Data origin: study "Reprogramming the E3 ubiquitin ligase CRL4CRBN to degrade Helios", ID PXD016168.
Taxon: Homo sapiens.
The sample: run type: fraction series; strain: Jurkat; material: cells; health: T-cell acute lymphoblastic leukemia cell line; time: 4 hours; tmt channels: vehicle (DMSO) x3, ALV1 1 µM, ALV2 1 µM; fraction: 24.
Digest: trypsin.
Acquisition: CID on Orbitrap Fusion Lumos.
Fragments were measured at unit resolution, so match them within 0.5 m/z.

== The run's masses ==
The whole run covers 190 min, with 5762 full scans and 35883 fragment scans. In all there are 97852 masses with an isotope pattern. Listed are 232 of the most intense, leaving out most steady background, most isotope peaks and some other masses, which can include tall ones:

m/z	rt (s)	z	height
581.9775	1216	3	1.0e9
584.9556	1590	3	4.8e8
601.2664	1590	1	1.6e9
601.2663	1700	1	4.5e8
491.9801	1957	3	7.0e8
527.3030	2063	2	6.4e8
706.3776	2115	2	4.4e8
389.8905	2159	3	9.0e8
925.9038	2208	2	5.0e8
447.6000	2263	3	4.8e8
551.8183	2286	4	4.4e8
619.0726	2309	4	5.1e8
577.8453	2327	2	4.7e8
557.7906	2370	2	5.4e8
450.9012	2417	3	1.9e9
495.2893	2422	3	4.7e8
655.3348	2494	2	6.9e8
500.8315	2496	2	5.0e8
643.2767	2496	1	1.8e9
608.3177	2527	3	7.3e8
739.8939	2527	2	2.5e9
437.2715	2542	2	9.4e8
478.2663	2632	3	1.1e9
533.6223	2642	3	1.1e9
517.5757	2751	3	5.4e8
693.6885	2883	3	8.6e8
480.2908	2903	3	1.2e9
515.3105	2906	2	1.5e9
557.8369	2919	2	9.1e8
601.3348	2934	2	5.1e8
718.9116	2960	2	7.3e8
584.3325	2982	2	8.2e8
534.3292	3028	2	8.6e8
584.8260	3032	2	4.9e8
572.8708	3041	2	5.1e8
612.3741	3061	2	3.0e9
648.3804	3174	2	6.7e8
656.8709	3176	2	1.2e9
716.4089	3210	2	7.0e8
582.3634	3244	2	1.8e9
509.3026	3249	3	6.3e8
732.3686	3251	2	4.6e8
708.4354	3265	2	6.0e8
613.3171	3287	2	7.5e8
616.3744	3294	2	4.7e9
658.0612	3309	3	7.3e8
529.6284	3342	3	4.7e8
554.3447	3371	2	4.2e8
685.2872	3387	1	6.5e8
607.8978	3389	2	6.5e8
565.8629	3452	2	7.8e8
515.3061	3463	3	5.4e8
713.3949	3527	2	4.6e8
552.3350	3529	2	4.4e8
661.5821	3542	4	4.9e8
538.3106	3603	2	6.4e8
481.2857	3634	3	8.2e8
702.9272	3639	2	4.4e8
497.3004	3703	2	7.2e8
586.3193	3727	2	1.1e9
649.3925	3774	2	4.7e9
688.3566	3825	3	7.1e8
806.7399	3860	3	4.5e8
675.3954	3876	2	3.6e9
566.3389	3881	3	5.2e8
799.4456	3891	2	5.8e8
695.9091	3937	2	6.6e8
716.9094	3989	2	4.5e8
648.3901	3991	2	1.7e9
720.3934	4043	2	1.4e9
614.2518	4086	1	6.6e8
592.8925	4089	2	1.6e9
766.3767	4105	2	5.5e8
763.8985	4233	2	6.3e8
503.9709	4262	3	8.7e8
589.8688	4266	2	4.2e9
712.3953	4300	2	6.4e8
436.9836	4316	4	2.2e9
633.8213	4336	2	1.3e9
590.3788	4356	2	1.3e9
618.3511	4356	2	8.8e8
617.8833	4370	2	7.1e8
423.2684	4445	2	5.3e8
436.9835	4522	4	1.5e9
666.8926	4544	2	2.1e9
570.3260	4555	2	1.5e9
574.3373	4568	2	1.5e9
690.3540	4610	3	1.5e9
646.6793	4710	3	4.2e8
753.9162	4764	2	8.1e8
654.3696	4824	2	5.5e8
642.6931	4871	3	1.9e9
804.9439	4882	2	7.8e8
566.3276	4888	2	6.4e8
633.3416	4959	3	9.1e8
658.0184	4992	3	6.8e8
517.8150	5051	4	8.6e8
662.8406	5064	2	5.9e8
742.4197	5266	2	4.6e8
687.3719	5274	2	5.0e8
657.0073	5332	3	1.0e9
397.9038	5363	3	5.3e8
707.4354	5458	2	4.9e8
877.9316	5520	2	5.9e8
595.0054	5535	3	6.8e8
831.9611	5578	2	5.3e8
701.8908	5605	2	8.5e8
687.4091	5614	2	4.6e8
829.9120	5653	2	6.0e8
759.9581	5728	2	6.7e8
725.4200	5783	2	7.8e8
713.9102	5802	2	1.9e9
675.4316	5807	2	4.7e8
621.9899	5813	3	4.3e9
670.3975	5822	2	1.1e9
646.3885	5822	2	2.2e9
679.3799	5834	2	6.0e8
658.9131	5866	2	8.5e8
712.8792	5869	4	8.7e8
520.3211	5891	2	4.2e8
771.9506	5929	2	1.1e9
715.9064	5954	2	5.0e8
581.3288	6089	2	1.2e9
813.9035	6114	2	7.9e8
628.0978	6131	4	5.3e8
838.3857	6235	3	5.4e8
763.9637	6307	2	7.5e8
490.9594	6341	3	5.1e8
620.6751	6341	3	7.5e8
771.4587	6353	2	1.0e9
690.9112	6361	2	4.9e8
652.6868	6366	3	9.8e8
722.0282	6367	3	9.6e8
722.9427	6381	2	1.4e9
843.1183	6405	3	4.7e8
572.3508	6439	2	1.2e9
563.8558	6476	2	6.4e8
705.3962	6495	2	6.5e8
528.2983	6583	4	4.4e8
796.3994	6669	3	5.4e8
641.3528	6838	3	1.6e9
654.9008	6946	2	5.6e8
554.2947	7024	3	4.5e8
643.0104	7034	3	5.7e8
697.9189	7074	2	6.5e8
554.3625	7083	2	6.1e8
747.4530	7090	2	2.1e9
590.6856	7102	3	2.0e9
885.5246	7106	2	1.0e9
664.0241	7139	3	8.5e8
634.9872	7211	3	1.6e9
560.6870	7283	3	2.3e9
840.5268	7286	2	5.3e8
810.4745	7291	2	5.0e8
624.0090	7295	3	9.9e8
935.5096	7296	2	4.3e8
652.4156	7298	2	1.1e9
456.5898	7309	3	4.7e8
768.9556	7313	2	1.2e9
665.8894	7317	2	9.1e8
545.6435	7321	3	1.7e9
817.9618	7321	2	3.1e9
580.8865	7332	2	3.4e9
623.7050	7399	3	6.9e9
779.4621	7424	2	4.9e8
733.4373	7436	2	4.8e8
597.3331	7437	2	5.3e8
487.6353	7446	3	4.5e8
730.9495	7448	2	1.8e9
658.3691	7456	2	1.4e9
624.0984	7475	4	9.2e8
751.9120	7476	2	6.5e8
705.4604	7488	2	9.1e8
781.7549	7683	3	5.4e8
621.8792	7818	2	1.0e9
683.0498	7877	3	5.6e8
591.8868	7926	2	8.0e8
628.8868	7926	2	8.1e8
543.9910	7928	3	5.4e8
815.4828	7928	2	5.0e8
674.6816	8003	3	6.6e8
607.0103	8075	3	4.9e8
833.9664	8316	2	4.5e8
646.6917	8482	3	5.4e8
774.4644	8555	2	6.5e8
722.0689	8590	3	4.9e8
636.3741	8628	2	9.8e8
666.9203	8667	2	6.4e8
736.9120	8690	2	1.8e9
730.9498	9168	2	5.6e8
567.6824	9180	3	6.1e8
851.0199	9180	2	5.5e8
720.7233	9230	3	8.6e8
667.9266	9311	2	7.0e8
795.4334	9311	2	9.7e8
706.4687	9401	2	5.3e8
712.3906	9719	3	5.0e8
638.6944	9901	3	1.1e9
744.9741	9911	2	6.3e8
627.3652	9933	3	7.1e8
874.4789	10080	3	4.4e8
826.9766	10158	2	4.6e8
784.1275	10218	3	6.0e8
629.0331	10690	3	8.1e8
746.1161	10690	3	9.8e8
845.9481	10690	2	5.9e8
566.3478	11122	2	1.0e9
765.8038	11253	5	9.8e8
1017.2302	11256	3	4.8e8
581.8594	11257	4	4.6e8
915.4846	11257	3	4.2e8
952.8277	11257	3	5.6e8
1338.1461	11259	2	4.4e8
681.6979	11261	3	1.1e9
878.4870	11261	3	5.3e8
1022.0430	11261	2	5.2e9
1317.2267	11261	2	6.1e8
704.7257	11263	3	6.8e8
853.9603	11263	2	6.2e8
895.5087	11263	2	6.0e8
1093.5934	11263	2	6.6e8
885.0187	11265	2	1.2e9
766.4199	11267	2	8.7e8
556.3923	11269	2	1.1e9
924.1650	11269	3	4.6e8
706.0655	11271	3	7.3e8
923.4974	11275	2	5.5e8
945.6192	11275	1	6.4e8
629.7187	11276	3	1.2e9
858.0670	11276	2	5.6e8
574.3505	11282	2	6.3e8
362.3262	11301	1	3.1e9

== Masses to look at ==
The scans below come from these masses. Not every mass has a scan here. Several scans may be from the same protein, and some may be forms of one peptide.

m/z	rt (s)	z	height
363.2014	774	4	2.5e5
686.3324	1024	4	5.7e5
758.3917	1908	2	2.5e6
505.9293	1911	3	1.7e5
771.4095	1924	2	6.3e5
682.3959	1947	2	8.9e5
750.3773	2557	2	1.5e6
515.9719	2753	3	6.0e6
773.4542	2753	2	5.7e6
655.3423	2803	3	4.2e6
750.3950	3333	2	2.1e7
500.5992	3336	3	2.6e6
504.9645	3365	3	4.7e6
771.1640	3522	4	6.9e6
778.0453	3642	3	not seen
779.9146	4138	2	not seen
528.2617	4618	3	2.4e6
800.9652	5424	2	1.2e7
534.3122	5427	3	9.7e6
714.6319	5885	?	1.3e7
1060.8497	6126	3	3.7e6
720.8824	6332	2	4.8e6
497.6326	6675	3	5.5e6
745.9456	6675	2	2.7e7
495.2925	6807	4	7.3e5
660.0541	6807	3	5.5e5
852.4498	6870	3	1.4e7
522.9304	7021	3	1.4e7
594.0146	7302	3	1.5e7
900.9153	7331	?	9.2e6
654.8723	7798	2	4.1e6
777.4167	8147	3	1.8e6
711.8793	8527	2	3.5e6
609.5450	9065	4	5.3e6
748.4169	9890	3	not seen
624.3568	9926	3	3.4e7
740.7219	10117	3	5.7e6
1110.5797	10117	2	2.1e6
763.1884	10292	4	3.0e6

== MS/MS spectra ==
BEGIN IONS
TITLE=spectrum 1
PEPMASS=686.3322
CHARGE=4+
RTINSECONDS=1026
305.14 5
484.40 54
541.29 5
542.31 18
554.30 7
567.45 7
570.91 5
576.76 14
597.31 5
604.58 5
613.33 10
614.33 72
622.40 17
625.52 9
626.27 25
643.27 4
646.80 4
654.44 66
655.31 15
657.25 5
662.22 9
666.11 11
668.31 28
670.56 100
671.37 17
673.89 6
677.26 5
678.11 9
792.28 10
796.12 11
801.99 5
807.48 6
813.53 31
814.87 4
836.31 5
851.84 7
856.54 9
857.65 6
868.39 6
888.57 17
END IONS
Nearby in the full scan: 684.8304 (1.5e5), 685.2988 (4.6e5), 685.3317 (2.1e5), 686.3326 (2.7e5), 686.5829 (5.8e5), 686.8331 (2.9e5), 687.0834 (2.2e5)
Proposed sequence: none found

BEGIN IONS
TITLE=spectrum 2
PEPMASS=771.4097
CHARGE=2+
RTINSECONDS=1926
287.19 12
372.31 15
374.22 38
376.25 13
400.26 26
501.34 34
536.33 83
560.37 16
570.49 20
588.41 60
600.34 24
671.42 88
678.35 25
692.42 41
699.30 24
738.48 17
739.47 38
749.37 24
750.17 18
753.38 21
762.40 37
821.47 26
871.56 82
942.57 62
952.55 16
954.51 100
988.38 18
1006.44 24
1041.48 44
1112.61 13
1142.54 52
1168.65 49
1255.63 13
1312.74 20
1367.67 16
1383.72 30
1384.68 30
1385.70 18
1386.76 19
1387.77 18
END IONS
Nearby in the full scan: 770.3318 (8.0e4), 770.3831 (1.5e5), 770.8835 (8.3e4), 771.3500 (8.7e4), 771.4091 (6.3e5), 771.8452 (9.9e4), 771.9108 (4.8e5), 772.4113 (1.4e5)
Proposed sequence: (tmt)-GLTSPGEAPEAGAR [0.99]
Protein: Isoform 1 of PHD finger protein 1 (PHF1, O43189-2)
Ions assigned: y10 = 954.51, y7 = 671.42, b7 = 871.56, b8 = 942.57, b4 = 588.41, y12 = 1142.54, b10 = 1168.65, y11 = 1041.48, y4 = 374.22, prec-H2O 2+ = 762.40, b3 = 501.34, b2 = 400.26, y6 = 600.34, b4-H2O = 570.49, b13 = 1367.67, a4 = 560.37, a2 = 372.31, y13 = 1255.63, b1 = 287.19

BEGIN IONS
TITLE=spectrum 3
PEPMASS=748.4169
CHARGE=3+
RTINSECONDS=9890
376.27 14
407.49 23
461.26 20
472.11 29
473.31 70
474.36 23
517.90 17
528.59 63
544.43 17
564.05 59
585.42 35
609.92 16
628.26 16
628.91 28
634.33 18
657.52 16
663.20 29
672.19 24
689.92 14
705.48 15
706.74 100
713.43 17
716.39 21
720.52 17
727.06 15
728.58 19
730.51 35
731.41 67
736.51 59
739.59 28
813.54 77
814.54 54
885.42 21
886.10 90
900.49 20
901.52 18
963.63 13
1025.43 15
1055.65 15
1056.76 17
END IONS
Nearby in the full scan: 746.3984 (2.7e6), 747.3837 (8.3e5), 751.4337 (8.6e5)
Proposed sequence: not identified

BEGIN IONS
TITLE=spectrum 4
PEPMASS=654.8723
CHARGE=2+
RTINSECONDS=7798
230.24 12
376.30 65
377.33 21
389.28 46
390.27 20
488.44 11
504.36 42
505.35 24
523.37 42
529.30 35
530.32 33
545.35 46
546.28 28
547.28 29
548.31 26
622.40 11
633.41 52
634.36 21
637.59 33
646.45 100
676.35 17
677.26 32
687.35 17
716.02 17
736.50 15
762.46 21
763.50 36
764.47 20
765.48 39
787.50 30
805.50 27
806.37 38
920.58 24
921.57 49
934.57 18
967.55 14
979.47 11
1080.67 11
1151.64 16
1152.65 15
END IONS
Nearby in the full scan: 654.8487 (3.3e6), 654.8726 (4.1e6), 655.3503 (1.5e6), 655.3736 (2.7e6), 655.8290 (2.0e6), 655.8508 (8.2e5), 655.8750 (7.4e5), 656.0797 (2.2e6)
Proposed sequence: (tmt)-TVDFIDLTR [0.90]
Protein: Isoform 5 of SUMO-interacting motif-containing protein 1 (SIMC1, Q8NDZ2-5)
Ions assigned: b3 = 545.35, y3 = 389.28, y4 = 504.36, b5-H2O = 787.50, b5 = 805.50, b6 = 920.58, y6 = 764.47

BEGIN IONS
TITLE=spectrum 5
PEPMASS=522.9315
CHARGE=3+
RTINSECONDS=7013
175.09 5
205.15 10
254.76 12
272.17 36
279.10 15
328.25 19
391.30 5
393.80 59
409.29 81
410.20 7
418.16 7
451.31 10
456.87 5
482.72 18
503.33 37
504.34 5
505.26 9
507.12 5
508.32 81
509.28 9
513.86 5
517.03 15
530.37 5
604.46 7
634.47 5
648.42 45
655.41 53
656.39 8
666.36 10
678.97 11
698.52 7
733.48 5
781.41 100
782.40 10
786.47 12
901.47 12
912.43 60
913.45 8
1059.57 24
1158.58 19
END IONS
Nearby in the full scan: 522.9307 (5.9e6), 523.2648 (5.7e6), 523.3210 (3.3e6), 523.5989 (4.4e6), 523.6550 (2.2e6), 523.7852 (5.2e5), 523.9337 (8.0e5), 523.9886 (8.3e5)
Proposed sequence: (tmt)-C(cam)IYDMFVHPR [0.99]
Protein: Histone-lysine N-methyltransferase SETD7 (SETD7, Q8WTS6)
Ions assigned: b4 = 781.41, y3 = 409.29, y4 = 508.32, b5 = 912.43, y6 2+ = 393.80, y5 = 655.41, b8 2+ = 648.42, b2 = 503.33, y2 = 272.17, b6 = 1059.57, y5 2+ = 328.25, b7 = 1158.58, prec-H2O 3+ = 517.03, y6 = 786.47, y7 = 901.47, y4 2+ = 254.76, b3 = 666.36, b4 isotope = 782.40, y3 2+ = 205.15, y7 2+ = 451.31, y4 isotope = 509.28, b5 isotope = 913.45, y5 isotope = 656.39, y3 isotope = 410.20, b2 isotope = 504.34, b6 2+ = 530.37, y1 = 175.09, b5 2+ = 456.87

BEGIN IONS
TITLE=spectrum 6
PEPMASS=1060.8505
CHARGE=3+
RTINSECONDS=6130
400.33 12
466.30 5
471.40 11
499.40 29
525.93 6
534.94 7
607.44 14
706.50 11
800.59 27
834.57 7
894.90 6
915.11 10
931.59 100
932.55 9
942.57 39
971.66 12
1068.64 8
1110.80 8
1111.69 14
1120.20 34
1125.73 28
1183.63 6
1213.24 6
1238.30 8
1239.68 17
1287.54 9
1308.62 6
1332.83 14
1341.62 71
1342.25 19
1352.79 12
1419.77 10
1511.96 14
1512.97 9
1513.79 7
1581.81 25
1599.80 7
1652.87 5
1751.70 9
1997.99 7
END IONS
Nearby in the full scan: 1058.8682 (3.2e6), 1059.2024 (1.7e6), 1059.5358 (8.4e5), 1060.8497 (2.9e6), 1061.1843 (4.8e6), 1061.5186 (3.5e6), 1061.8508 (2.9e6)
Proposed sequence: (tmt)-LGVPC(cam)GEPAELGGDASEEDHPQVC(cam)AK(tmt) [0.99]
Protein: Isoform 2 of Sal-like protein 2 (SALL2, Q9Y467-3)
Ions assigned: y6 = 931.59, y23 2+ = 1341.62, b7 = 942.57, y19 2+ = 1120.20, b3 = 499.40, b20 2+ = 1125.73, y12 2+ = 800.59, b14 = 1581.81, b10 = 1239.68, y3 = 607.44, y23-H2O 2+ = 1332.83, b2 = 400.33, b11 = 1352.79, y16 2+ = 971.66, y4 = 706.50, a3 = 471.40, y15 2+ = 915.11, y25 2+ = 1419.77, y6 isotope = 932.55, b23 2+ = 1287.54, y7 = 1068.64, b22 2+ = 1238.30, y12 = 1599.80, b18 = 1997.99, y7 2+ = 534.94, y5 = 834.57, y21 2+ = 1213.24, y8 = 1183.63, y23 3+ = 894.90, y6 2+ = 466.30, b15 = 1652.87

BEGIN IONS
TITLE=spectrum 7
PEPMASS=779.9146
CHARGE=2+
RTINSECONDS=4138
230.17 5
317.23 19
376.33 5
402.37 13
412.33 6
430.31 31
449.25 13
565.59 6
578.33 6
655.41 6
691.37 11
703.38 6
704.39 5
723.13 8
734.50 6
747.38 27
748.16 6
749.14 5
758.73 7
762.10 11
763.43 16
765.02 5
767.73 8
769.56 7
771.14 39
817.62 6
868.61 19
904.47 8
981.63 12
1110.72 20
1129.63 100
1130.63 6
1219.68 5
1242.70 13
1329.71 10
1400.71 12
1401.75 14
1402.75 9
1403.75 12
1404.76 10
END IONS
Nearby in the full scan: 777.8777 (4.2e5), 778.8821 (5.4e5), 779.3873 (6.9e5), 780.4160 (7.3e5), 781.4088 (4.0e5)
Proposed sequence: (tmt)-SLPQNVLENC(cam)R [0.99]
Protein: Ubiquitin carboxyl-terminal hydrolase 28 (USP28, Q96RU2)
Ions assigned: y9 = 1129.63, prec-H2O 2+ = 771.14, b2 = 430.31, b8 = 1110.72, b1 = 317.23, b6 = 868.61, a2 = 402.37, y10 = 1242.70, y3 = 449.25, b7 = 981.63, y5 = 691.37, y7 = 904.47, b5 = 769.56, b4 = 655.41, y9 isotope = 1130.63, b2-H2O = 412.33, y4 = 578.33, y9 2+ = 565.59

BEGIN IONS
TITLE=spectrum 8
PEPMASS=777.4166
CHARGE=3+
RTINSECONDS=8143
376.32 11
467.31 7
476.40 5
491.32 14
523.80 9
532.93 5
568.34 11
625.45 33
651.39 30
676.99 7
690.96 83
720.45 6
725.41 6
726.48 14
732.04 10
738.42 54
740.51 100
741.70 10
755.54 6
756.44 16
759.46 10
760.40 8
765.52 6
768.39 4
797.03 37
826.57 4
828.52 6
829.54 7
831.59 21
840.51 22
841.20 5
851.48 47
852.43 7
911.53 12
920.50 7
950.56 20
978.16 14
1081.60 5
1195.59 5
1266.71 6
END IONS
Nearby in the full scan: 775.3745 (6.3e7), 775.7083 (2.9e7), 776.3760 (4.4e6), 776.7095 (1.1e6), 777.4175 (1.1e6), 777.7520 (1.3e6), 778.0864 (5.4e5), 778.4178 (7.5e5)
Proposed sequence: (tmt)-QHLQQSIANMVLSC(cam)DK(tmt) [0.98]
Protein: Isoform 5 of SUMO-interacting motif-containing protein 1 (SIMC1, Q8NDZ2-5) (or a close relative)
Ions assigned: b11 2+ = 740.51, y4 = 738.42, y5 = 851.48, b12 2+ = 797.03, b9 2+ = 625.45, y3 = 651.39, b13 2+ = 840.51, b13-H2O 2+ = 831.59, y6 = 950.56, b15 2+ or y15-H2O 2+ = 978.16, y2 = 491.32, b14-H2O 2+ = 911.53, y1 = 376.32, b8 2+ = 568.34, b7-H2O 2+ = 523.80, b14 2+ = 920.50, a2 = 467.31, y5 isotope = 852.43, y9 = 1266.71, y4-H2O = 720.45, b7 2+ = 532.93, y7 = 1081.60, y8 = 1195.59

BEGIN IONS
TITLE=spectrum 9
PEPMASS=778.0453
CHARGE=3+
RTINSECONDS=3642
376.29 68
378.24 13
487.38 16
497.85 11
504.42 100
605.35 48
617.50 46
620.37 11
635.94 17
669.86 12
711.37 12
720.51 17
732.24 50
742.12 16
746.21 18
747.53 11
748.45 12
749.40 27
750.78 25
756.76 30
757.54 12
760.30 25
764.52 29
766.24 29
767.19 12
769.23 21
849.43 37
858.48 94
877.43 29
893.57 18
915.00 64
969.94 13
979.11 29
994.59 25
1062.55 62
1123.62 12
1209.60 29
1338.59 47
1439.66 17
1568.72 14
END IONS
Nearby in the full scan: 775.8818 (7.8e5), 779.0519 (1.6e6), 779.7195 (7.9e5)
Proposed sequence: (tmt)-DM(ox)QEQGQFETEM(ox)LQK(tmt) [0.99]
Protein: A-kinase anchor protein 9 (AKAP9, Q99996)
Ions assigned: y2 = 504.42, b12 2+ = 858.48, y1 = 376.29, b13 2+ = 915.00, b7 = 1062.55, b8 2+ = 605.35, b9 = 1338.59, y3 = 617.50, b12-H2O 2+ or a5 = 849.43, y4 = 764.52, b5 = 877.43, b14 2+ = 979.11, b8 = 1209.60, b4 = 749.40, y6 = 994.59, y5 = 893.57, y8 2+ = 635.94, b10 2+ = 720.51, b10 = 1439.66, y2-NH3 = 487.38, b11 = 1568.72, b14-H2O 2+ = 969.94, b10-H2O 2+ = 711.37, y7 = 1123.62, b9 2+ = 669.86, y4-NH3 = 747.53, b3 = 620.37, y6 2+ = 497.85

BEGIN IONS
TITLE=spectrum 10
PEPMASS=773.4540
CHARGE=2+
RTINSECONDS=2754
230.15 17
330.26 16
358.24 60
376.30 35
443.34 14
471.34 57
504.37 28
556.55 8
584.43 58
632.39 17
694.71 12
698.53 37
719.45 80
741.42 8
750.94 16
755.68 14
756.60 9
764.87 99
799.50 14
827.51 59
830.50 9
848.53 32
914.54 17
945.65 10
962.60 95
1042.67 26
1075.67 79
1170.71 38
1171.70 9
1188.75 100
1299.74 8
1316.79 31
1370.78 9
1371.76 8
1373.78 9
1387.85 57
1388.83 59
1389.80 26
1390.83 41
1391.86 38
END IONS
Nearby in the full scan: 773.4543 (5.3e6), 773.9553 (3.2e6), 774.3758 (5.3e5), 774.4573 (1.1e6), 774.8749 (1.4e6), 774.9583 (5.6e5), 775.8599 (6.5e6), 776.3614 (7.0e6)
Proposed sequence: (tmt)-QLLNESQQK(tmt) [0.99]
Protein: A-kinase anchor protein 9 (AKAP9, Q99996)
Ions assigned: y8 = 1188.75, prec-H2O 2+ = 764.87, y6 = 962.60, y4 = 719.45, y7 = 1075.67, b1 = 358.24, b5 = 827.51, b3 = 584.43, b2 = 471.34, b8 = 1170.71, b4 = 698.53, y1 = 376.30, y5 = 848.53, y2 = 504.37, b7 = 1042.67, b6 = 914.54, y3 = 632.39, a1 = 330.26, a2 = 443.34, a5 = 799.50, y5-H2O = 830.50, a3 = 556.55

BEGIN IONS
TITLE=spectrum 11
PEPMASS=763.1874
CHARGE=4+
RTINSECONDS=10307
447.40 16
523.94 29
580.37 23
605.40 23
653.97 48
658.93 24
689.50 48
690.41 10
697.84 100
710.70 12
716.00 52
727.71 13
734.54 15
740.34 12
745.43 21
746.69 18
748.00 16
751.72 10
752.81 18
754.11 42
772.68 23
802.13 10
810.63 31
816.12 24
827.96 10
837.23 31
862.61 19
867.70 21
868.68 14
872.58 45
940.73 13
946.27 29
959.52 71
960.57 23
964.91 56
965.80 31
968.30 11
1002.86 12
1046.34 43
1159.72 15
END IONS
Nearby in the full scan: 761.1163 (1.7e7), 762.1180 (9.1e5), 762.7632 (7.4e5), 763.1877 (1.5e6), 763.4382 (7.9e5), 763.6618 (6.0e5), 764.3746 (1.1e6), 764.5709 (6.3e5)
Proposed sequence: (tmt)-FRPLSSELFAELNK(tmt)PQESAAK(tmt) [0.99]
Protein: Origin recognition complex subunit 1 (ORC1, Q13415)
Ions assigned: b14 3+ = 697.84, y7 = 959.52, y9 2+ = 716.00, b10 2+ = 689.50, b9 2+ = 653.97, y12 2+ = 872.58, b14 2+ = 1046.34, b11 2+ = 754.11, b12 2+ = 810.63, y11 2+ = 837.23, y13 2+ = 946.27, b7 2+ = 523.94, b17 3+ = 816.12, y8 2+ = 658.93, y10 2+ = 772.68, y7 isotope = 960.57, y4 = 605.40, b8 2+ = 580.37, b13 2+ = 867.70, y6 = 862.61, y2 = 447.40, b8 = 1159.72, y5 = 734.54, y14 2+ = 1002.86

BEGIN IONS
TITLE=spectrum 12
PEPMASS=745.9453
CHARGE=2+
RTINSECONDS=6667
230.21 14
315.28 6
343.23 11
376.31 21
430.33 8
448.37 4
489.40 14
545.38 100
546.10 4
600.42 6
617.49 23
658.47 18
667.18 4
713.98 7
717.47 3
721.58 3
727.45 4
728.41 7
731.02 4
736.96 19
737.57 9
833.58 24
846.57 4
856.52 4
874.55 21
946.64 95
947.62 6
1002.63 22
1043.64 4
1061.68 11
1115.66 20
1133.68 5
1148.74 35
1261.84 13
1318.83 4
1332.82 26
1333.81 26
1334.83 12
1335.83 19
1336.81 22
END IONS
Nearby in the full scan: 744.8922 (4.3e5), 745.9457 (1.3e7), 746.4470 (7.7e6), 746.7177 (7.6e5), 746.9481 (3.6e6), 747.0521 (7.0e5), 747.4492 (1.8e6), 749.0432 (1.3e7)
Proposed sequence: (tmt)-LSDLSEQLK(tmt) [0.99]
Protein: A-kinase anchor protein 9 (AKAP9, Q99996)
Ions assigned: b3 = 545.38, y6 = 946.64, y8 = 1148.74, y5 = 833.58, y3 = 617.49, b7 = 1002.63, b6 = 874.55, y1 = 376.31, b8 = 1115.66, prec-H2O 2+ = 736.96, b4 = 658.47, y2 = 489.40, y7 = 1061.68, b1 = 343.23, b2 = 430.33, y6 isotope = 947.62, a1 = 315.28, y3-NH3 = 600.42, b5-H2O = 727.45, b6-H2O = 856.52, a6 = 846.57, y7-H2O = 1043.64, a5 = 717.47

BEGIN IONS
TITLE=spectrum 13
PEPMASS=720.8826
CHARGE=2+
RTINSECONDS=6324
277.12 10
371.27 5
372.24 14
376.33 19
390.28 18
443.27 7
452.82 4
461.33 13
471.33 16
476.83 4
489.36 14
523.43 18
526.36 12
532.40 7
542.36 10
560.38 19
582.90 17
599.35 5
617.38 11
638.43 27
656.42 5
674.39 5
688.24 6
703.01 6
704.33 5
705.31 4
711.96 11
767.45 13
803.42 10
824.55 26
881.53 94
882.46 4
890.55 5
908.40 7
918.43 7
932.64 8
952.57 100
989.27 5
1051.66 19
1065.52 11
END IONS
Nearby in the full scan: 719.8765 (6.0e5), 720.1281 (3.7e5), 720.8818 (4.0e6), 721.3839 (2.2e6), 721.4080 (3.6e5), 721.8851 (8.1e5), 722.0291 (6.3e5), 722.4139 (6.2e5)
Proposed sequence: EFLVAGGEDFK(tmt) [0.99]
Protein: Serine-threonine kinase receptor-associated protein (STRAP, Q9Y3F4)
Ions assigned: y7 = 952.57, y6 = 881.53, y3 = 638.43, y5 = 824.55, y8 = 1051.66, y1 = 376.33, b5 = 560.38, y2 = 523.43, b3 = 390.28, y9 2+ = 582.90, b4-H2O = 471.33, b3-H2O = 372.24, b4 = 489.36, y4 = 767.45, a4 = 461.33, y8 2+ = 526.36, prec-H2O 2+ = 711.96, b10 = 1065.52, b6 = 617.38, b5-H2O = 542.36, b8 = 803.42, b2 = 277.12, a5 = 532.40, b9 = 918.43, b6-H2O = 599.35, a9 = 890.55, b7 = 674.39, y7 2+ = 476.83, y6 isotope = 882.46

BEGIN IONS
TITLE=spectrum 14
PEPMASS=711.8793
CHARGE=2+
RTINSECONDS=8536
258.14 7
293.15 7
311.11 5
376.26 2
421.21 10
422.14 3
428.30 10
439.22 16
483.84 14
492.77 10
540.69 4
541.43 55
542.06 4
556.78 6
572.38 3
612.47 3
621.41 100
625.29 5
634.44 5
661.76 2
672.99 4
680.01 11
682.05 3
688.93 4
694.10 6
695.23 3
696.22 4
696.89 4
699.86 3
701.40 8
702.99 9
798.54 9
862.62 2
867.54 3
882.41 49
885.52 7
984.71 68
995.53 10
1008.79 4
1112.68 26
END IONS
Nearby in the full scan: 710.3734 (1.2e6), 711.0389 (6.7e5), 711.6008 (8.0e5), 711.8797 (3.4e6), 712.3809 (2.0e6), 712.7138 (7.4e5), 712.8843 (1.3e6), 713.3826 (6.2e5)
Proposed sequence: (tmt)-VVLPC(cam)SVQEY [0.99]
Protein: Phosphatidylinositol transfer protein beta isoform (PITPNB, P48739)
Ions assigned: b7 = 984.71, b3 = 541.43, y7 = 882.41, b8 = 1112.68, y3 = 439.22, b2 = 428.30, y8 = 995.53, y3-H2O = 421.21, prec-H2O 2+ = 702.99, b5 = 798.54, y2-H2O = 293.15, b6 = 885.52, y2 = 311.11, y5 = 625.29, b6-H2O = 867.54

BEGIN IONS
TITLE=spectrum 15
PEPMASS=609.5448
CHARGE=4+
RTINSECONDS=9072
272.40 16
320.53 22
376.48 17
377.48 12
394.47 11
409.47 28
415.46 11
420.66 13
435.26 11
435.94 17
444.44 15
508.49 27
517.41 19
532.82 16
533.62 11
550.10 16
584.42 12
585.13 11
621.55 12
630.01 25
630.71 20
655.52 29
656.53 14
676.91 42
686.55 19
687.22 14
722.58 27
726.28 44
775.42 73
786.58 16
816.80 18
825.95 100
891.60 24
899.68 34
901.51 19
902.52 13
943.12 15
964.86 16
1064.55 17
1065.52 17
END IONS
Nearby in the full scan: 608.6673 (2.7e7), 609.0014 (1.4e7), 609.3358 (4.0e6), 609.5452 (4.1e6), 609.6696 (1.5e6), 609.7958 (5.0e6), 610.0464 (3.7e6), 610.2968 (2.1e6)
Against scan 5, the neutral mass is about 868.38 Da heavier. The peaks in common include scan 5's y2, y3, y4, y5 and y7. Moved by the same mass, divided by the ion's charge: that scan's b6 2+ to 964.86 (b14 2+ here).
Proposed sequence: (tmt)-ANHSFTPNC(cam)IYDMFVHPR [0.99]
Protein: Histone-lysine N-methyltransferase SETD7 (SETD7, Q8WTS6)
Ions assigned: y11 2+ = 726.28, y5 = 655.52, y3 = 409.47, y4 = 508.49, b9 2+ = 630.01, b4 2+ = 320.53, y7 = 901.51, y12 3+ = 517.41, b10 2+ = 686.55, y8 = 1064.55, y6 or b5 = 786.58, b14 2+ = 964.86, b8 2+ = 550.10, y2 = 272.40, b6 2+ = 444.44, y5 isotope = 656.53, y7 isotope = 902.52, b2 = 415.46

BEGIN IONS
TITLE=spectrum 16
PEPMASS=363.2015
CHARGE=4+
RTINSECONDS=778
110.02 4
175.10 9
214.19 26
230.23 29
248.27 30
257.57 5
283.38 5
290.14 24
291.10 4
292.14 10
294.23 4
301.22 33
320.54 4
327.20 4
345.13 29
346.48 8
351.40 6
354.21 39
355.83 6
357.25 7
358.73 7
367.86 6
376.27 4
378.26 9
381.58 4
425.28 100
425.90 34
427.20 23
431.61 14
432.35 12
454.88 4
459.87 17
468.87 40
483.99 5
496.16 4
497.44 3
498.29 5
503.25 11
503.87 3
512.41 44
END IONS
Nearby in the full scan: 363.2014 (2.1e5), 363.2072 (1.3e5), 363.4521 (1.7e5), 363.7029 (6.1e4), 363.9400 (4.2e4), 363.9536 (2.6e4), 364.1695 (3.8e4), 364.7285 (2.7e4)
Proposed sequence: (tmt)-K(tmt)FDSSHDR [0.99]
Protein: Peptidyl-prolyl cis-trans isomerase FKBP5 (FKBP5, Q13451)
Ions assigned: b3 2+ = 425.28, b5 2+ = 512.41, b4 2+ = 468.87, y5 2+ = 301.22, y3 2+ = 214.19, y2 = 290.14, y3 = 427.20, b4-H2O 2+ = 459.87, y7 2+ = 432.35, b5-H2O 2+ = 503.25, y5-H2O 2+ = 292.14, y1 = 175.10, immonium H = 110.02

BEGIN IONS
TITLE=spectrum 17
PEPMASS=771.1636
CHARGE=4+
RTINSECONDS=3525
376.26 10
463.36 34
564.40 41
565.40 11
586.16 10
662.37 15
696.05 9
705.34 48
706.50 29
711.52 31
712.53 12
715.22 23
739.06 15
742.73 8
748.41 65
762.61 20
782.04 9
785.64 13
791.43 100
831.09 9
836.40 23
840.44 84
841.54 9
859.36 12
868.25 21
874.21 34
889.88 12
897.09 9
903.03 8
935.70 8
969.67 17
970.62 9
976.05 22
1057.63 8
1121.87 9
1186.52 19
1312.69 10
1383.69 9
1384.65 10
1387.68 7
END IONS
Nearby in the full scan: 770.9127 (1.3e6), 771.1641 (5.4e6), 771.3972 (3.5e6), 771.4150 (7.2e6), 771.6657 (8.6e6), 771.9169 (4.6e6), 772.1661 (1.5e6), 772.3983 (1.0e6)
Proposed sequence: (tmt)-ADRETVAVK(tmt)PTENNEEEFTSK(tmt) [0.99]
Protein: Eukaryotic translation initiation factor 5B (EIF5B, O60841)
Ions assigned: b17 3+ = 791.43, y5 = 840.44, b16 3+ = 748.41, b15 3+ = 705.34, y3 = 564.40, y2 = 463.36, b19 3+ = 874.21, y4 = 711.52, b9 2+ = 715.22, b17 2+ = 1186.52, y6 = 969.67, b14 3+ = 662.37, y4 isotope = 712.53, y19 3+ = 889.88, y3 isotope = 565.40, y1 = 376.26, b12 3+ = 586.16, b16 2+ = 1121.87, y5 isotope = 841.54, y6 isotope = 970.62, b20 3+ = 903.03, b13 2+ = 935.70

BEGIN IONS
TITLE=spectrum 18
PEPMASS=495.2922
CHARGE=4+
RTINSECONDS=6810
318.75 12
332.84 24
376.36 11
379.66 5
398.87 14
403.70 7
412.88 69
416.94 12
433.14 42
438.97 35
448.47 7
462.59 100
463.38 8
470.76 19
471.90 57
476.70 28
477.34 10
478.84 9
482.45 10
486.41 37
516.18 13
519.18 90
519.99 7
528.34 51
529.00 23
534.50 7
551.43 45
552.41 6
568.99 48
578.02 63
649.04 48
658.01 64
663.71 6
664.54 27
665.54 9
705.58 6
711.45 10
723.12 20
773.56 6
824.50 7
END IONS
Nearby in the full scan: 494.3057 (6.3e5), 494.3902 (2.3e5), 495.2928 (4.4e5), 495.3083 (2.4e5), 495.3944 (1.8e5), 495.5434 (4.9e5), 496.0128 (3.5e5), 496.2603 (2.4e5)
Proposed sequence: LRAPIIC(cam)VLGHVDTGK(tmt) [0.99]
Protein: Eukaryotic translation initiation factor 5B (EIF5B, O60841)
Ions assigned: b8 2+ = 462.59, b9 2+ = 519.18, b7 2+ = 412.88, y10 2+ = 658.01, y9 2+ = 578.02, y7 2+ = 471.90, y8 2+ = 528.34, b5 = 551.43, y10 3+ = 438.97, b6 = 664.54, b6 2+ = 332.84, b13 2+ = 723.12, b14 3+ = 516.18, y1 = 376.36, b13 3+ = 482.45, b7 = 824.50, b5 isotope = 552.41, b14 2+ = 773.56, y11-H2O 2+ = 705.58

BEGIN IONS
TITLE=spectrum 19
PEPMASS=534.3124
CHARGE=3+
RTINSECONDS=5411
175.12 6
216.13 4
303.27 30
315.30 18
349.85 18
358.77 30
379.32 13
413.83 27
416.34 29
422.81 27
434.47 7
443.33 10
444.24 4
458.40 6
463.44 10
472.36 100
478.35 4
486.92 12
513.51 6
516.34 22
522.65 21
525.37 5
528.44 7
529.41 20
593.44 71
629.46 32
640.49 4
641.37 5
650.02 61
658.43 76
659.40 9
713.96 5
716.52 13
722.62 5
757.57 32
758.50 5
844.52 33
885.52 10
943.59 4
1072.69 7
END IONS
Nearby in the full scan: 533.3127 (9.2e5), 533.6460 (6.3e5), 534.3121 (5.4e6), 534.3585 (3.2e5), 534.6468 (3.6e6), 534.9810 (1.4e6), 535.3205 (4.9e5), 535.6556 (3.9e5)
Proposed sequence: (tmt)-GTQLSQVEILQR [0.99]
Protein: DNA-binding protein inhibitor ID-3 (ID3, Q02535)
Ions assigned: b7 2+ = 472.36, y5 = 658.43, b9 2+ = 593.44, b10 2+ = 650.02, b6 = 844.52, b4 = 629.46, y6 = 757.57, y2 = 303.27, b5 2+ = 358.77, y3 = 416.34, b6-H2O 2+ = 413.83, b6 2+ = 422.81, b3 = 516.34, y4 = 529.41, b4 2+ = 315.30, y6 2+ = 379.32, b5 = 716.52, y8 2+ = 486.92, y7 2+ = 443.33, y7 = 885.52, b7-H2O 2+ = 463.44, y5 isotope = 659.40, b8 = 1072.69, y7-H2O 2+ = 434.47, y1 = 175.12, b11 2+ = 713.96, y6 isotope = 758.50, y5-H2O = 640.49, b7 = 943.59

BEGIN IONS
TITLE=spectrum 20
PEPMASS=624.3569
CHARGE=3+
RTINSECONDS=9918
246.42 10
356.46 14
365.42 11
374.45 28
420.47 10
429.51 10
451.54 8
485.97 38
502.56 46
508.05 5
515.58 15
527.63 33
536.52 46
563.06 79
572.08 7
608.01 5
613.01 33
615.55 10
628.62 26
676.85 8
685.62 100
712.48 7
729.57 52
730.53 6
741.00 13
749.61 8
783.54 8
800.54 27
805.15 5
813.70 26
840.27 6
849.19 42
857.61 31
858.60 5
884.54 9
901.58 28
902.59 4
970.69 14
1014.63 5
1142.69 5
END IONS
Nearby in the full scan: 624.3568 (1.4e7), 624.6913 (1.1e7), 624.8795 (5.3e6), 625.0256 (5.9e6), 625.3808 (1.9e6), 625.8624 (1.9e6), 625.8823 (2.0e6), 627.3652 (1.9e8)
Proposed sequence: (tmt)-DGIITQLTANLQQAR [0.99]
Protein: A-kinase anchor protein 9 (AKAP9, Q99996)
Ions assigned: b11 2+ = 685.62, b9-H2O 2+ or y10-H2O 2+ = 563.06, y6 or b5 = 729.57, b8 2+ = 536.52, y4 = 502.56, b14 2+ = 849.19, b7 2+ = 485.97, b8-H2O 2+ = 527.63, b6 = 857.61, y8 = 901.58, y3 = 374.45, y7 = 800.54, b4 = 628.62, b13 2+ = 813.70, b3 = 515.58, b7 = 970.69, y6 2+ or b5 2+ = 365.42, b6 2+ = 429.51, y5 = 615.55, y2 = 246.42, y8-NH3 = 884.54, b11-H2O 2+ = 676.85, y8 2+ = 451.54, y7-NH3 = 783.54, b12 2+ = 749.61, b14-H2O 2+ = 840.27, y9 = 1014.63, y9 2+ = 508.05, b6 isotope = 858.60, y8 isotope = 902.59

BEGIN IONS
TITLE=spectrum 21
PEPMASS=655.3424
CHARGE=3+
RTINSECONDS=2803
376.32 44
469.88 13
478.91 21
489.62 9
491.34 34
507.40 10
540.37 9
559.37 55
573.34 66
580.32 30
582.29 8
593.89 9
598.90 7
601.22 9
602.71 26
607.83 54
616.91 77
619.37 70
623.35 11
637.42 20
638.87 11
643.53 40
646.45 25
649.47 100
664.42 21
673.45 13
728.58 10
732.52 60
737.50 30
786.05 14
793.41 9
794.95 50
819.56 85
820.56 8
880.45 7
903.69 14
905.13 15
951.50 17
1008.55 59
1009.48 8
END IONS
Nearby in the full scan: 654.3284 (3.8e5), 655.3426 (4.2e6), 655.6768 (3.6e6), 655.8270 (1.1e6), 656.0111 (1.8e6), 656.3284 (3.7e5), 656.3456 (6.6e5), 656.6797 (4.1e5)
Proposed sequence: (tmt)-EAEFSSAGHSLQDK(tmt) [0.99]
Protein: Centrosomal protein of 85 kDa (CEP85, Q6P2H3)
Ions assigned: prec-H2O 3+ = 649.47, y5 = 819.56, b10 2+ = 616.91, y3 = 619.37, b9 2+ = 573.34, y4 = 732.52, b8 = 1008.55, b3 = 559.37, b10-H2O 2+ = 607.83, b13 2+ = 794.95, y1 = 376.32, y2 = 491.34, b12 2+ = 737.50, b11-H2O 2+ = 664.42, y6 2+ = 478.91, b7 = 951.50, b13-H2O 2+ = 786.05, b11 2+ = 673.45, y7 2+ = 507.40, b12-H2O 2+ = 728.58, b5 = 793.41, y5 isotope = 820.56, b8 isotope = 1009.48, b6 = 880.45

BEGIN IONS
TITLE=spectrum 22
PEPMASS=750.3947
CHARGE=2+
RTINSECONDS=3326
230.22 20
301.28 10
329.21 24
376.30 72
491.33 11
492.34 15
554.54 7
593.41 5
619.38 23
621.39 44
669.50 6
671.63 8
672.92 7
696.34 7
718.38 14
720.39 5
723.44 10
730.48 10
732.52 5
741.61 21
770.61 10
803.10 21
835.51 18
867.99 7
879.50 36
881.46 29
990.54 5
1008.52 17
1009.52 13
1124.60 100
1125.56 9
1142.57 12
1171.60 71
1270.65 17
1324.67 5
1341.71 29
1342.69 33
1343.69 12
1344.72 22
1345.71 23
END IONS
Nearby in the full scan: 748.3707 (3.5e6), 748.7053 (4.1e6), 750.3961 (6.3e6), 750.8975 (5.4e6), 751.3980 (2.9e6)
Proposed sequence: (tmt)-VYEMEQDK(tmt) [0.99]
Protein: A-kinase anchor protein 9 (AKAP9, Q99996)
Ions assigned: b7 = 1124.60, y1 = 376.30, y7 = 1171.60, b3 = 621.39, y5 = 879.50, b5 = 881.46, b1 = 329.21, y3 = 619.38, prec-H2O 2+ = 741.61, y6 = 1008.52, b2 = 492.34, b6 = 1009.52, y2 = 491.33, y4-H2O = 730.48, a1 = 301.28, b7 isotope = 1125.56, a3 = 593.41, y6-H2O = 990.54

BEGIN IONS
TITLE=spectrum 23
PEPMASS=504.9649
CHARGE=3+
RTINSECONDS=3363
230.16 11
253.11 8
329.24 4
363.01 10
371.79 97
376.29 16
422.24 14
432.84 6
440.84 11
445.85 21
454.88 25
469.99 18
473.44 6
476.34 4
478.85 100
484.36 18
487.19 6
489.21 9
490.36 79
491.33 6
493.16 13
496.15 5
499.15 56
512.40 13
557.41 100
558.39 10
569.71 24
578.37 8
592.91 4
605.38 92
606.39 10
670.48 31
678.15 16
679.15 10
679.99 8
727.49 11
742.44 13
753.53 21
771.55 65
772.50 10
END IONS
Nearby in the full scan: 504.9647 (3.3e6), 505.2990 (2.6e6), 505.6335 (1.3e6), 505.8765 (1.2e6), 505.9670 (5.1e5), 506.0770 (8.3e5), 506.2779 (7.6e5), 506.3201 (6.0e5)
Proposed sequence: (tmt)-VIDLTHDNK(tmt) [0.99]
Protein: Ubiquitin carboxyl-terminal hydrolase 28 (USP28, Q96RU2)
Ions assigned: b3 = 557.41, y6 2+ = 478.85, y4 2+ = 371.79, y3 = 605.38, y2 = 490.36, b5 = 771.55, prec-H2O 3+ = 499.15, b4 = 670.48, b6 2+ = 454.88, b8 2+ = 569.71, b5-H2O = 753.53, b6-H2O 2+ = 445.85, y6-H2O 2+ = 469.99, y1 = 376.29, y5 2+ = 422.24, y4 = 742.44, b7 2+ = 512.40, b5 isotope = 772.50, y3 isotope = 606.39, b3 isotope = 558.39, y2 isotope = 491.33, b1 = 329.24, y8 2+ = 592.91

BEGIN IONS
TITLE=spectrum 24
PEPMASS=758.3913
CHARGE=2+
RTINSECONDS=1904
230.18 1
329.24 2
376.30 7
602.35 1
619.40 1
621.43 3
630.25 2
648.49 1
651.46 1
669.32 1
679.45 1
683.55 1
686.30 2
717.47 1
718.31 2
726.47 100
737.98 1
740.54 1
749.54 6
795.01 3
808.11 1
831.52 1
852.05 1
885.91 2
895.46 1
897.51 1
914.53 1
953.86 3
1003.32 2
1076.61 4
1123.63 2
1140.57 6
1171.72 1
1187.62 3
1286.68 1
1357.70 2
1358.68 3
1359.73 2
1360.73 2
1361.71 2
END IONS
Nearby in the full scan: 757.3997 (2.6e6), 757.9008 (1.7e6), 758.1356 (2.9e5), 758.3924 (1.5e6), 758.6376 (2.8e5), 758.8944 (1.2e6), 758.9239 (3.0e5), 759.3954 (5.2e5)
Compared with scan 22, the neutral mass is about 15.99 Da heavier. The peaks in common include that scan's b3, y1 and y3. Moved by the same mass: that scan's b5 to 897.51, b7 to 1140.57, y7 to 1187.62.
Proposed sequence: (tmt)-VYEM(ox)EQDK(tmt) [0.90]
Protein: A-kinase anchor protein 9 (AKAP9, Q99996)
Ions assigned: y1 = 376.30, prec-H2O 2+ = 749.54, b7 = 1140.57, b3 = 621.43, y7 = 1187.62, b5 = 897.51, y3 = 619.40

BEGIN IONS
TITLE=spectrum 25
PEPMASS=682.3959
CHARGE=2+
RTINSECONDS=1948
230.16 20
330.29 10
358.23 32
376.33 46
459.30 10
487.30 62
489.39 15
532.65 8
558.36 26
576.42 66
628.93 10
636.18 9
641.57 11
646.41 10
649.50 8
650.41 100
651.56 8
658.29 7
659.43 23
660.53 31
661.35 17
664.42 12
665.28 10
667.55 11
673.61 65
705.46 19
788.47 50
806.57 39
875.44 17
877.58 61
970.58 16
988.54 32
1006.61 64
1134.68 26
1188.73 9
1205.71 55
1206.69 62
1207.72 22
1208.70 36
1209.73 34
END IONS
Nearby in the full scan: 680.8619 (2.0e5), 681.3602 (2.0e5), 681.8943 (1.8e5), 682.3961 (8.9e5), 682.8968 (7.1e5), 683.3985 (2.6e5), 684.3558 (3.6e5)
Proposed sequence: (tmt)-QEATESLK(tmt) [0.99]
Protein: A-kinase anchor protein 9 (AKAP9, Q99996)
Ions assigned: y3 = 576.42, prec-H2O 2+ = 673.61, y7 = 1006.61, b2 = 487.30, y6 = 877.58, b5 = 788.47, y1 = 376.33, y5 = 806.57, b1 = 358.23, b7 = 988.54, b3 = 558.36, b4 = 659.43, y4 = 705.46, b6 = 875.44, b7-H2O = 970.58, y2 = 489.39, a1 = 330.29, a2 = 459.30

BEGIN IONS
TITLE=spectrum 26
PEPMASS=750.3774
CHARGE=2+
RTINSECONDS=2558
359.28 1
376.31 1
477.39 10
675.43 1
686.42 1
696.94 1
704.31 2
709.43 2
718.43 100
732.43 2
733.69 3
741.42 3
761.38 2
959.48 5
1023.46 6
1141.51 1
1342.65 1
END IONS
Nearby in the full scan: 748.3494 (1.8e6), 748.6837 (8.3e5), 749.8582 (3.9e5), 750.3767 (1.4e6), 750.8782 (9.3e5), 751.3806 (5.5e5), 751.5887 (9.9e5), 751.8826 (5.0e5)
Proposed sequence: (tmt)-ESWEM(ox)DTK(tmt) [0.90]
Protein: Peptidyl-prolyl cis-trans isomerase FKBP5 (FKBP5, Q13451)
Ions assigned: y2 = 477.39, b6 = 1023.46, prec-H2O 2+ = 741.42, b4 = 761.38, y1 = 376.31

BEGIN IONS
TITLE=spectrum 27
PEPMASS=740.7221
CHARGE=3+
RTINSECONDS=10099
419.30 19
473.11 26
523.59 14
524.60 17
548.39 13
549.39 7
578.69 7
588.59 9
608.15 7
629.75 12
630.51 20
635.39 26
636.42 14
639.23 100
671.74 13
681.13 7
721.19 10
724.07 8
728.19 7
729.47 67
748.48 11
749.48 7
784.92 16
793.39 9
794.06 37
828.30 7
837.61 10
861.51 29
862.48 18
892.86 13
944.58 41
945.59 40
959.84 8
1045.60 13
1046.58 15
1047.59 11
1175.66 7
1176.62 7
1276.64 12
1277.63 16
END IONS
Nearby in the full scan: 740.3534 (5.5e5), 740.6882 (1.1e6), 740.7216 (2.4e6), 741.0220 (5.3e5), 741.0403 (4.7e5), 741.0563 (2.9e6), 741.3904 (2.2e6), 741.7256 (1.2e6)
Proposed sequence: (tmt)-GSSLGTEWQTPVISEPFR [0.90]
Protein: Centrosomal protein of 85 kDa (CEP85, Q6P2H3)
Ions assigned: b10 2+ = 639.23, y8 = 944.58, b7 = 861.51, y5 = 635.39, y8 2+ = 473.11, y3 = 419.30, b7 isotope = 862.48, y5 isotope = 636.42, y9 2+ = 523.59, y4 = 548.39, y9 = 1045.60, b10 = 1276.64, y6 = 748.48, b9 2+ = 588.59, b13 2+ = 793.39, b9 = 1175.66, y6 isotope = 749.48, b12-H2O 2+ = 728.19

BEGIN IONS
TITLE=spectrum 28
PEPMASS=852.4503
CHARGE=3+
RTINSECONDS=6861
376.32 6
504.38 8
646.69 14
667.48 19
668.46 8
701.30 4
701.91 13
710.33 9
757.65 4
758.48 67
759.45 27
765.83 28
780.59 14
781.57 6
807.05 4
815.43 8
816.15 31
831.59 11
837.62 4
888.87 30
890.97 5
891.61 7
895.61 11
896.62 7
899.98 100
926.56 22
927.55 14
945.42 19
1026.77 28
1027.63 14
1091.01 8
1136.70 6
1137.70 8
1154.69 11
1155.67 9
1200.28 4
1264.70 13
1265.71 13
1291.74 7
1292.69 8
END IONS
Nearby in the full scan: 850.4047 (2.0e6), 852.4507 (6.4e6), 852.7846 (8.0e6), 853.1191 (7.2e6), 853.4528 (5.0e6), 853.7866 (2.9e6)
Proposed sequence: no reliable match

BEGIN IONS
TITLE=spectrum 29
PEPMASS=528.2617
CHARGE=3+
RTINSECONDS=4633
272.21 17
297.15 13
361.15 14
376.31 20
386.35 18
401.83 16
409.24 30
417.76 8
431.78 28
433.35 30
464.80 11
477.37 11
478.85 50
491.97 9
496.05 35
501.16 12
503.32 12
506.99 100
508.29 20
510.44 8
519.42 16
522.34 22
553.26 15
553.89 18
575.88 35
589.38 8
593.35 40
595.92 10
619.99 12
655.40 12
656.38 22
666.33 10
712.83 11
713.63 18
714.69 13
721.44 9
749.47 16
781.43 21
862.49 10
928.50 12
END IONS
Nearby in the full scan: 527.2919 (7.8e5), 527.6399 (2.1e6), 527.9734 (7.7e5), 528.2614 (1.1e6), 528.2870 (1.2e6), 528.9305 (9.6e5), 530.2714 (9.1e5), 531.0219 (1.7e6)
Compared with scan 5, this peptide measures about 15.99 Da heavier. Recurring here: that scan's b2, b3, b4, y2, y3, y4 and y5. Moved by the same mass, divided by the ion's charge: scan 5's b5 to 928.50, b5 2+ to 464.80, b8 2+ to 656.38, y6 2+ to 401.83.
Proposed sequence: (tmt)-C(cam)IYDM(ox)FVHPR [0.99]
Protein: Histone-lysine N-methyltransferase SETD7 (SETD7, Q8WTS6)
Ions assigned: y3 = 409.24, prec-H2O 3+ = 522.34, b8 2+ = 656.38, b4 = 781.43, y4 = 508.29, y2 = 272.21, y6 2+ = 401.83, y8 3+ = 361.15, y5 = 655.40, b2 = 503.32, b5 = 928.50, b5 2+ = 464.80, b3 = 666.33

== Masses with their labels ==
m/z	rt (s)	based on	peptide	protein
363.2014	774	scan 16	(tmt)-K(tmt)FDSSHDR	FKBP5
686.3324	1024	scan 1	not assigned	-
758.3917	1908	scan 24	(tmt)-VYEM(ox)EQDK(tmt)	AKAP9
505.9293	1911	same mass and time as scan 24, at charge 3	(tmt)-VYEM(ox)EQDK(tmt)	AKAP9
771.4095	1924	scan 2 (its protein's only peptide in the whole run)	(tmt)-GLTSPGEAPEAGAR	PHF1 (rests on one peptide)
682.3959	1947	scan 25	(tmt)-QEATESLK(tmt)	AKAP9
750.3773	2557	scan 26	(tmt)-ESWEM(ox)DTK(tmt)	FKBP5
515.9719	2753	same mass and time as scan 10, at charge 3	(tmt)-QLLNESQQK(tmt)	AKAP9
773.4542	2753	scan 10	(tmt)-QLLNESQQK(tmt)	AKAP9
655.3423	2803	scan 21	(tmt)-EAEFSSAGHSLQDK(tmt)	CEP85
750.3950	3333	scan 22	(tmt)-VYEMEQDK(tmt)	AKAP9
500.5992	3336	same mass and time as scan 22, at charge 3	(tmt)-VYEMEQDK(tmt)	AKAP9
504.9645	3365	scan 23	(tmt)-VIDLTHDNK(tmt)	USP28
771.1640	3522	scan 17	(tmt)-ADRETVAVK(tmt)PTENNEEEFTSK(tmt)	EIF5B
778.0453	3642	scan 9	(tmt)-DM(ox)QEQGQFETEM(ox)LQK(tmt)	AKAP9
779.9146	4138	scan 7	(tmt)-SLPQNVLENC(cam)R	USP28
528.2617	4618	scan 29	(tmt)-C(cam)IYDM(ox)FVHPR	SETD7
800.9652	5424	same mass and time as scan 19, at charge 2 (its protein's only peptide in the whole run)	(tmt)-GTQLSQVEILQR	ID3 (rests on one peptide)
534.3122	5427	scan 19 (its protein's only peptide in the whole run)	(tmt)-GTQLSQVEILQR	ID3 (rests on one peptide)
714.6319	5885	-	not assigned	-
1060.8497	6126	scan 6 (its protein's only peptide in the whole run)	(tmt)-LGVPC(cam)GEPAELGGDASEEDHPQVC(cam)AK(tmt)	SALL2 (rests on one peptide)
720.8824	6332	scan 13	EFLVAGGEDFK(tmt)	STRAP
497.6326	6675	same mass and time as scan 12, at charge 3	(tmt)-LSDLSEQLK(tmt)	AKAP9
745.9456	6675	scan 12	(tmt)-LSDLSEQLK(tmt)	AKAP9
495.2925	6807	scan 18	LRAPIIC(cam)VLGHVDTGK(tmt)	EIF5B
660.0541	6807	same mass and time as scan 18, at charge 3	LRAPIIC(cam)VLGHVDTGK(tmt)	EIF5B
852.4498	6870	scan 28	not assigned	-
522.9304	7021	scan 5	(tmt)-C(cam)IYDMFVHPR	SETD7
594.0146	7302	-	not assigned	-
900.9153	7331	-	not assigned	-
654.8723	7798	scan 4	(tmt)-TVDFIDLTR	SIMC1
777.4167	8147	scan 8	(tmt)-QHLQQSIANMVLSC(cam)DK(tmt)	SIMC1 (or a close relative)
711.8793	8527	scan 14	(tmt)-VVLPC(cam)SVQEY	PITPNB
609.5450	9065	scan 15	(tmt)-ANHSFTPNC(cam)IYDMFVHPR	SETD7
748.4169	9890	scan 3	not assigned	-
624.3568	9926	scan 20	(tmt)-DGIITQLTANLQQAR	AKAP9
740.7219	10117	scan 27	(tmt)-GSSLGTEWQTPVISEPFR	CEP85
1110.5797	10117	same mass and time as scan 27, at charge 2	(tmt)-GSSLGTEWQTPVISEPFR	CEP85
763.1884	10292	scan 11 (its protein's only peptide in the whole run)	(tmt)-FRPLSSELFAELNK(tmt)PQESAAK(tmt)	ORC1 (rests on one peptide)

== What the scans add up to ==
- Scans 4 and 8: 2 peptides of Isoform 5 of SUMO-interacting motif-containing protein 1 (SIMC1, Q8NDZ2-5). These scans cover residues 42-50 and 609-624 of its 891 residues. 1 of the peptides could also come from a close relative.
- Scans 5, 15 and 29: 2 peptides of Histone-lysine N-methyltransferase SETD7 (SETD7, Q8WTS6). These scans cover residues 295-312 of its 366 residues.
- Scans 7 and 23: 2 peptides of Ubiquitin carboxyl-terminal hydrolase 28 (USP28, Q96RU2). These scans cover residues 91-99 and 194-204 of its 1077 residues.
- Scans 9, 10, 12, 20, 22, 24 and 25: 6 peptides of A-kinase anchor protein 9 (AKAP9, Q99996). These scans cover residues 204-218, 307-314, 959-967, 1887-1894, 2524-2538 and 3268-3276 of its 3907 residues.
- Scans 16 and 26: 2 peptides of Peptidyl-prolyl cis-trans isomerase FKBP5 (FKBP5, Q13451). These scans cover residues 66-73 and 255-262 of its 457 residues.
- Scans 17 and 18: 2 peptides of Eukaryotic translation initiation factor 5B (EIF5B, O60841). These scans cover residues 74-94 and 629-644 of its 1220 residues.
- Scans 21 and 27: 2 peptides of Centrosomal protein of 85 kDa (CEP85, Q6P2H3). These scans cover residues 26-43 and 541-554 of its 762 residues.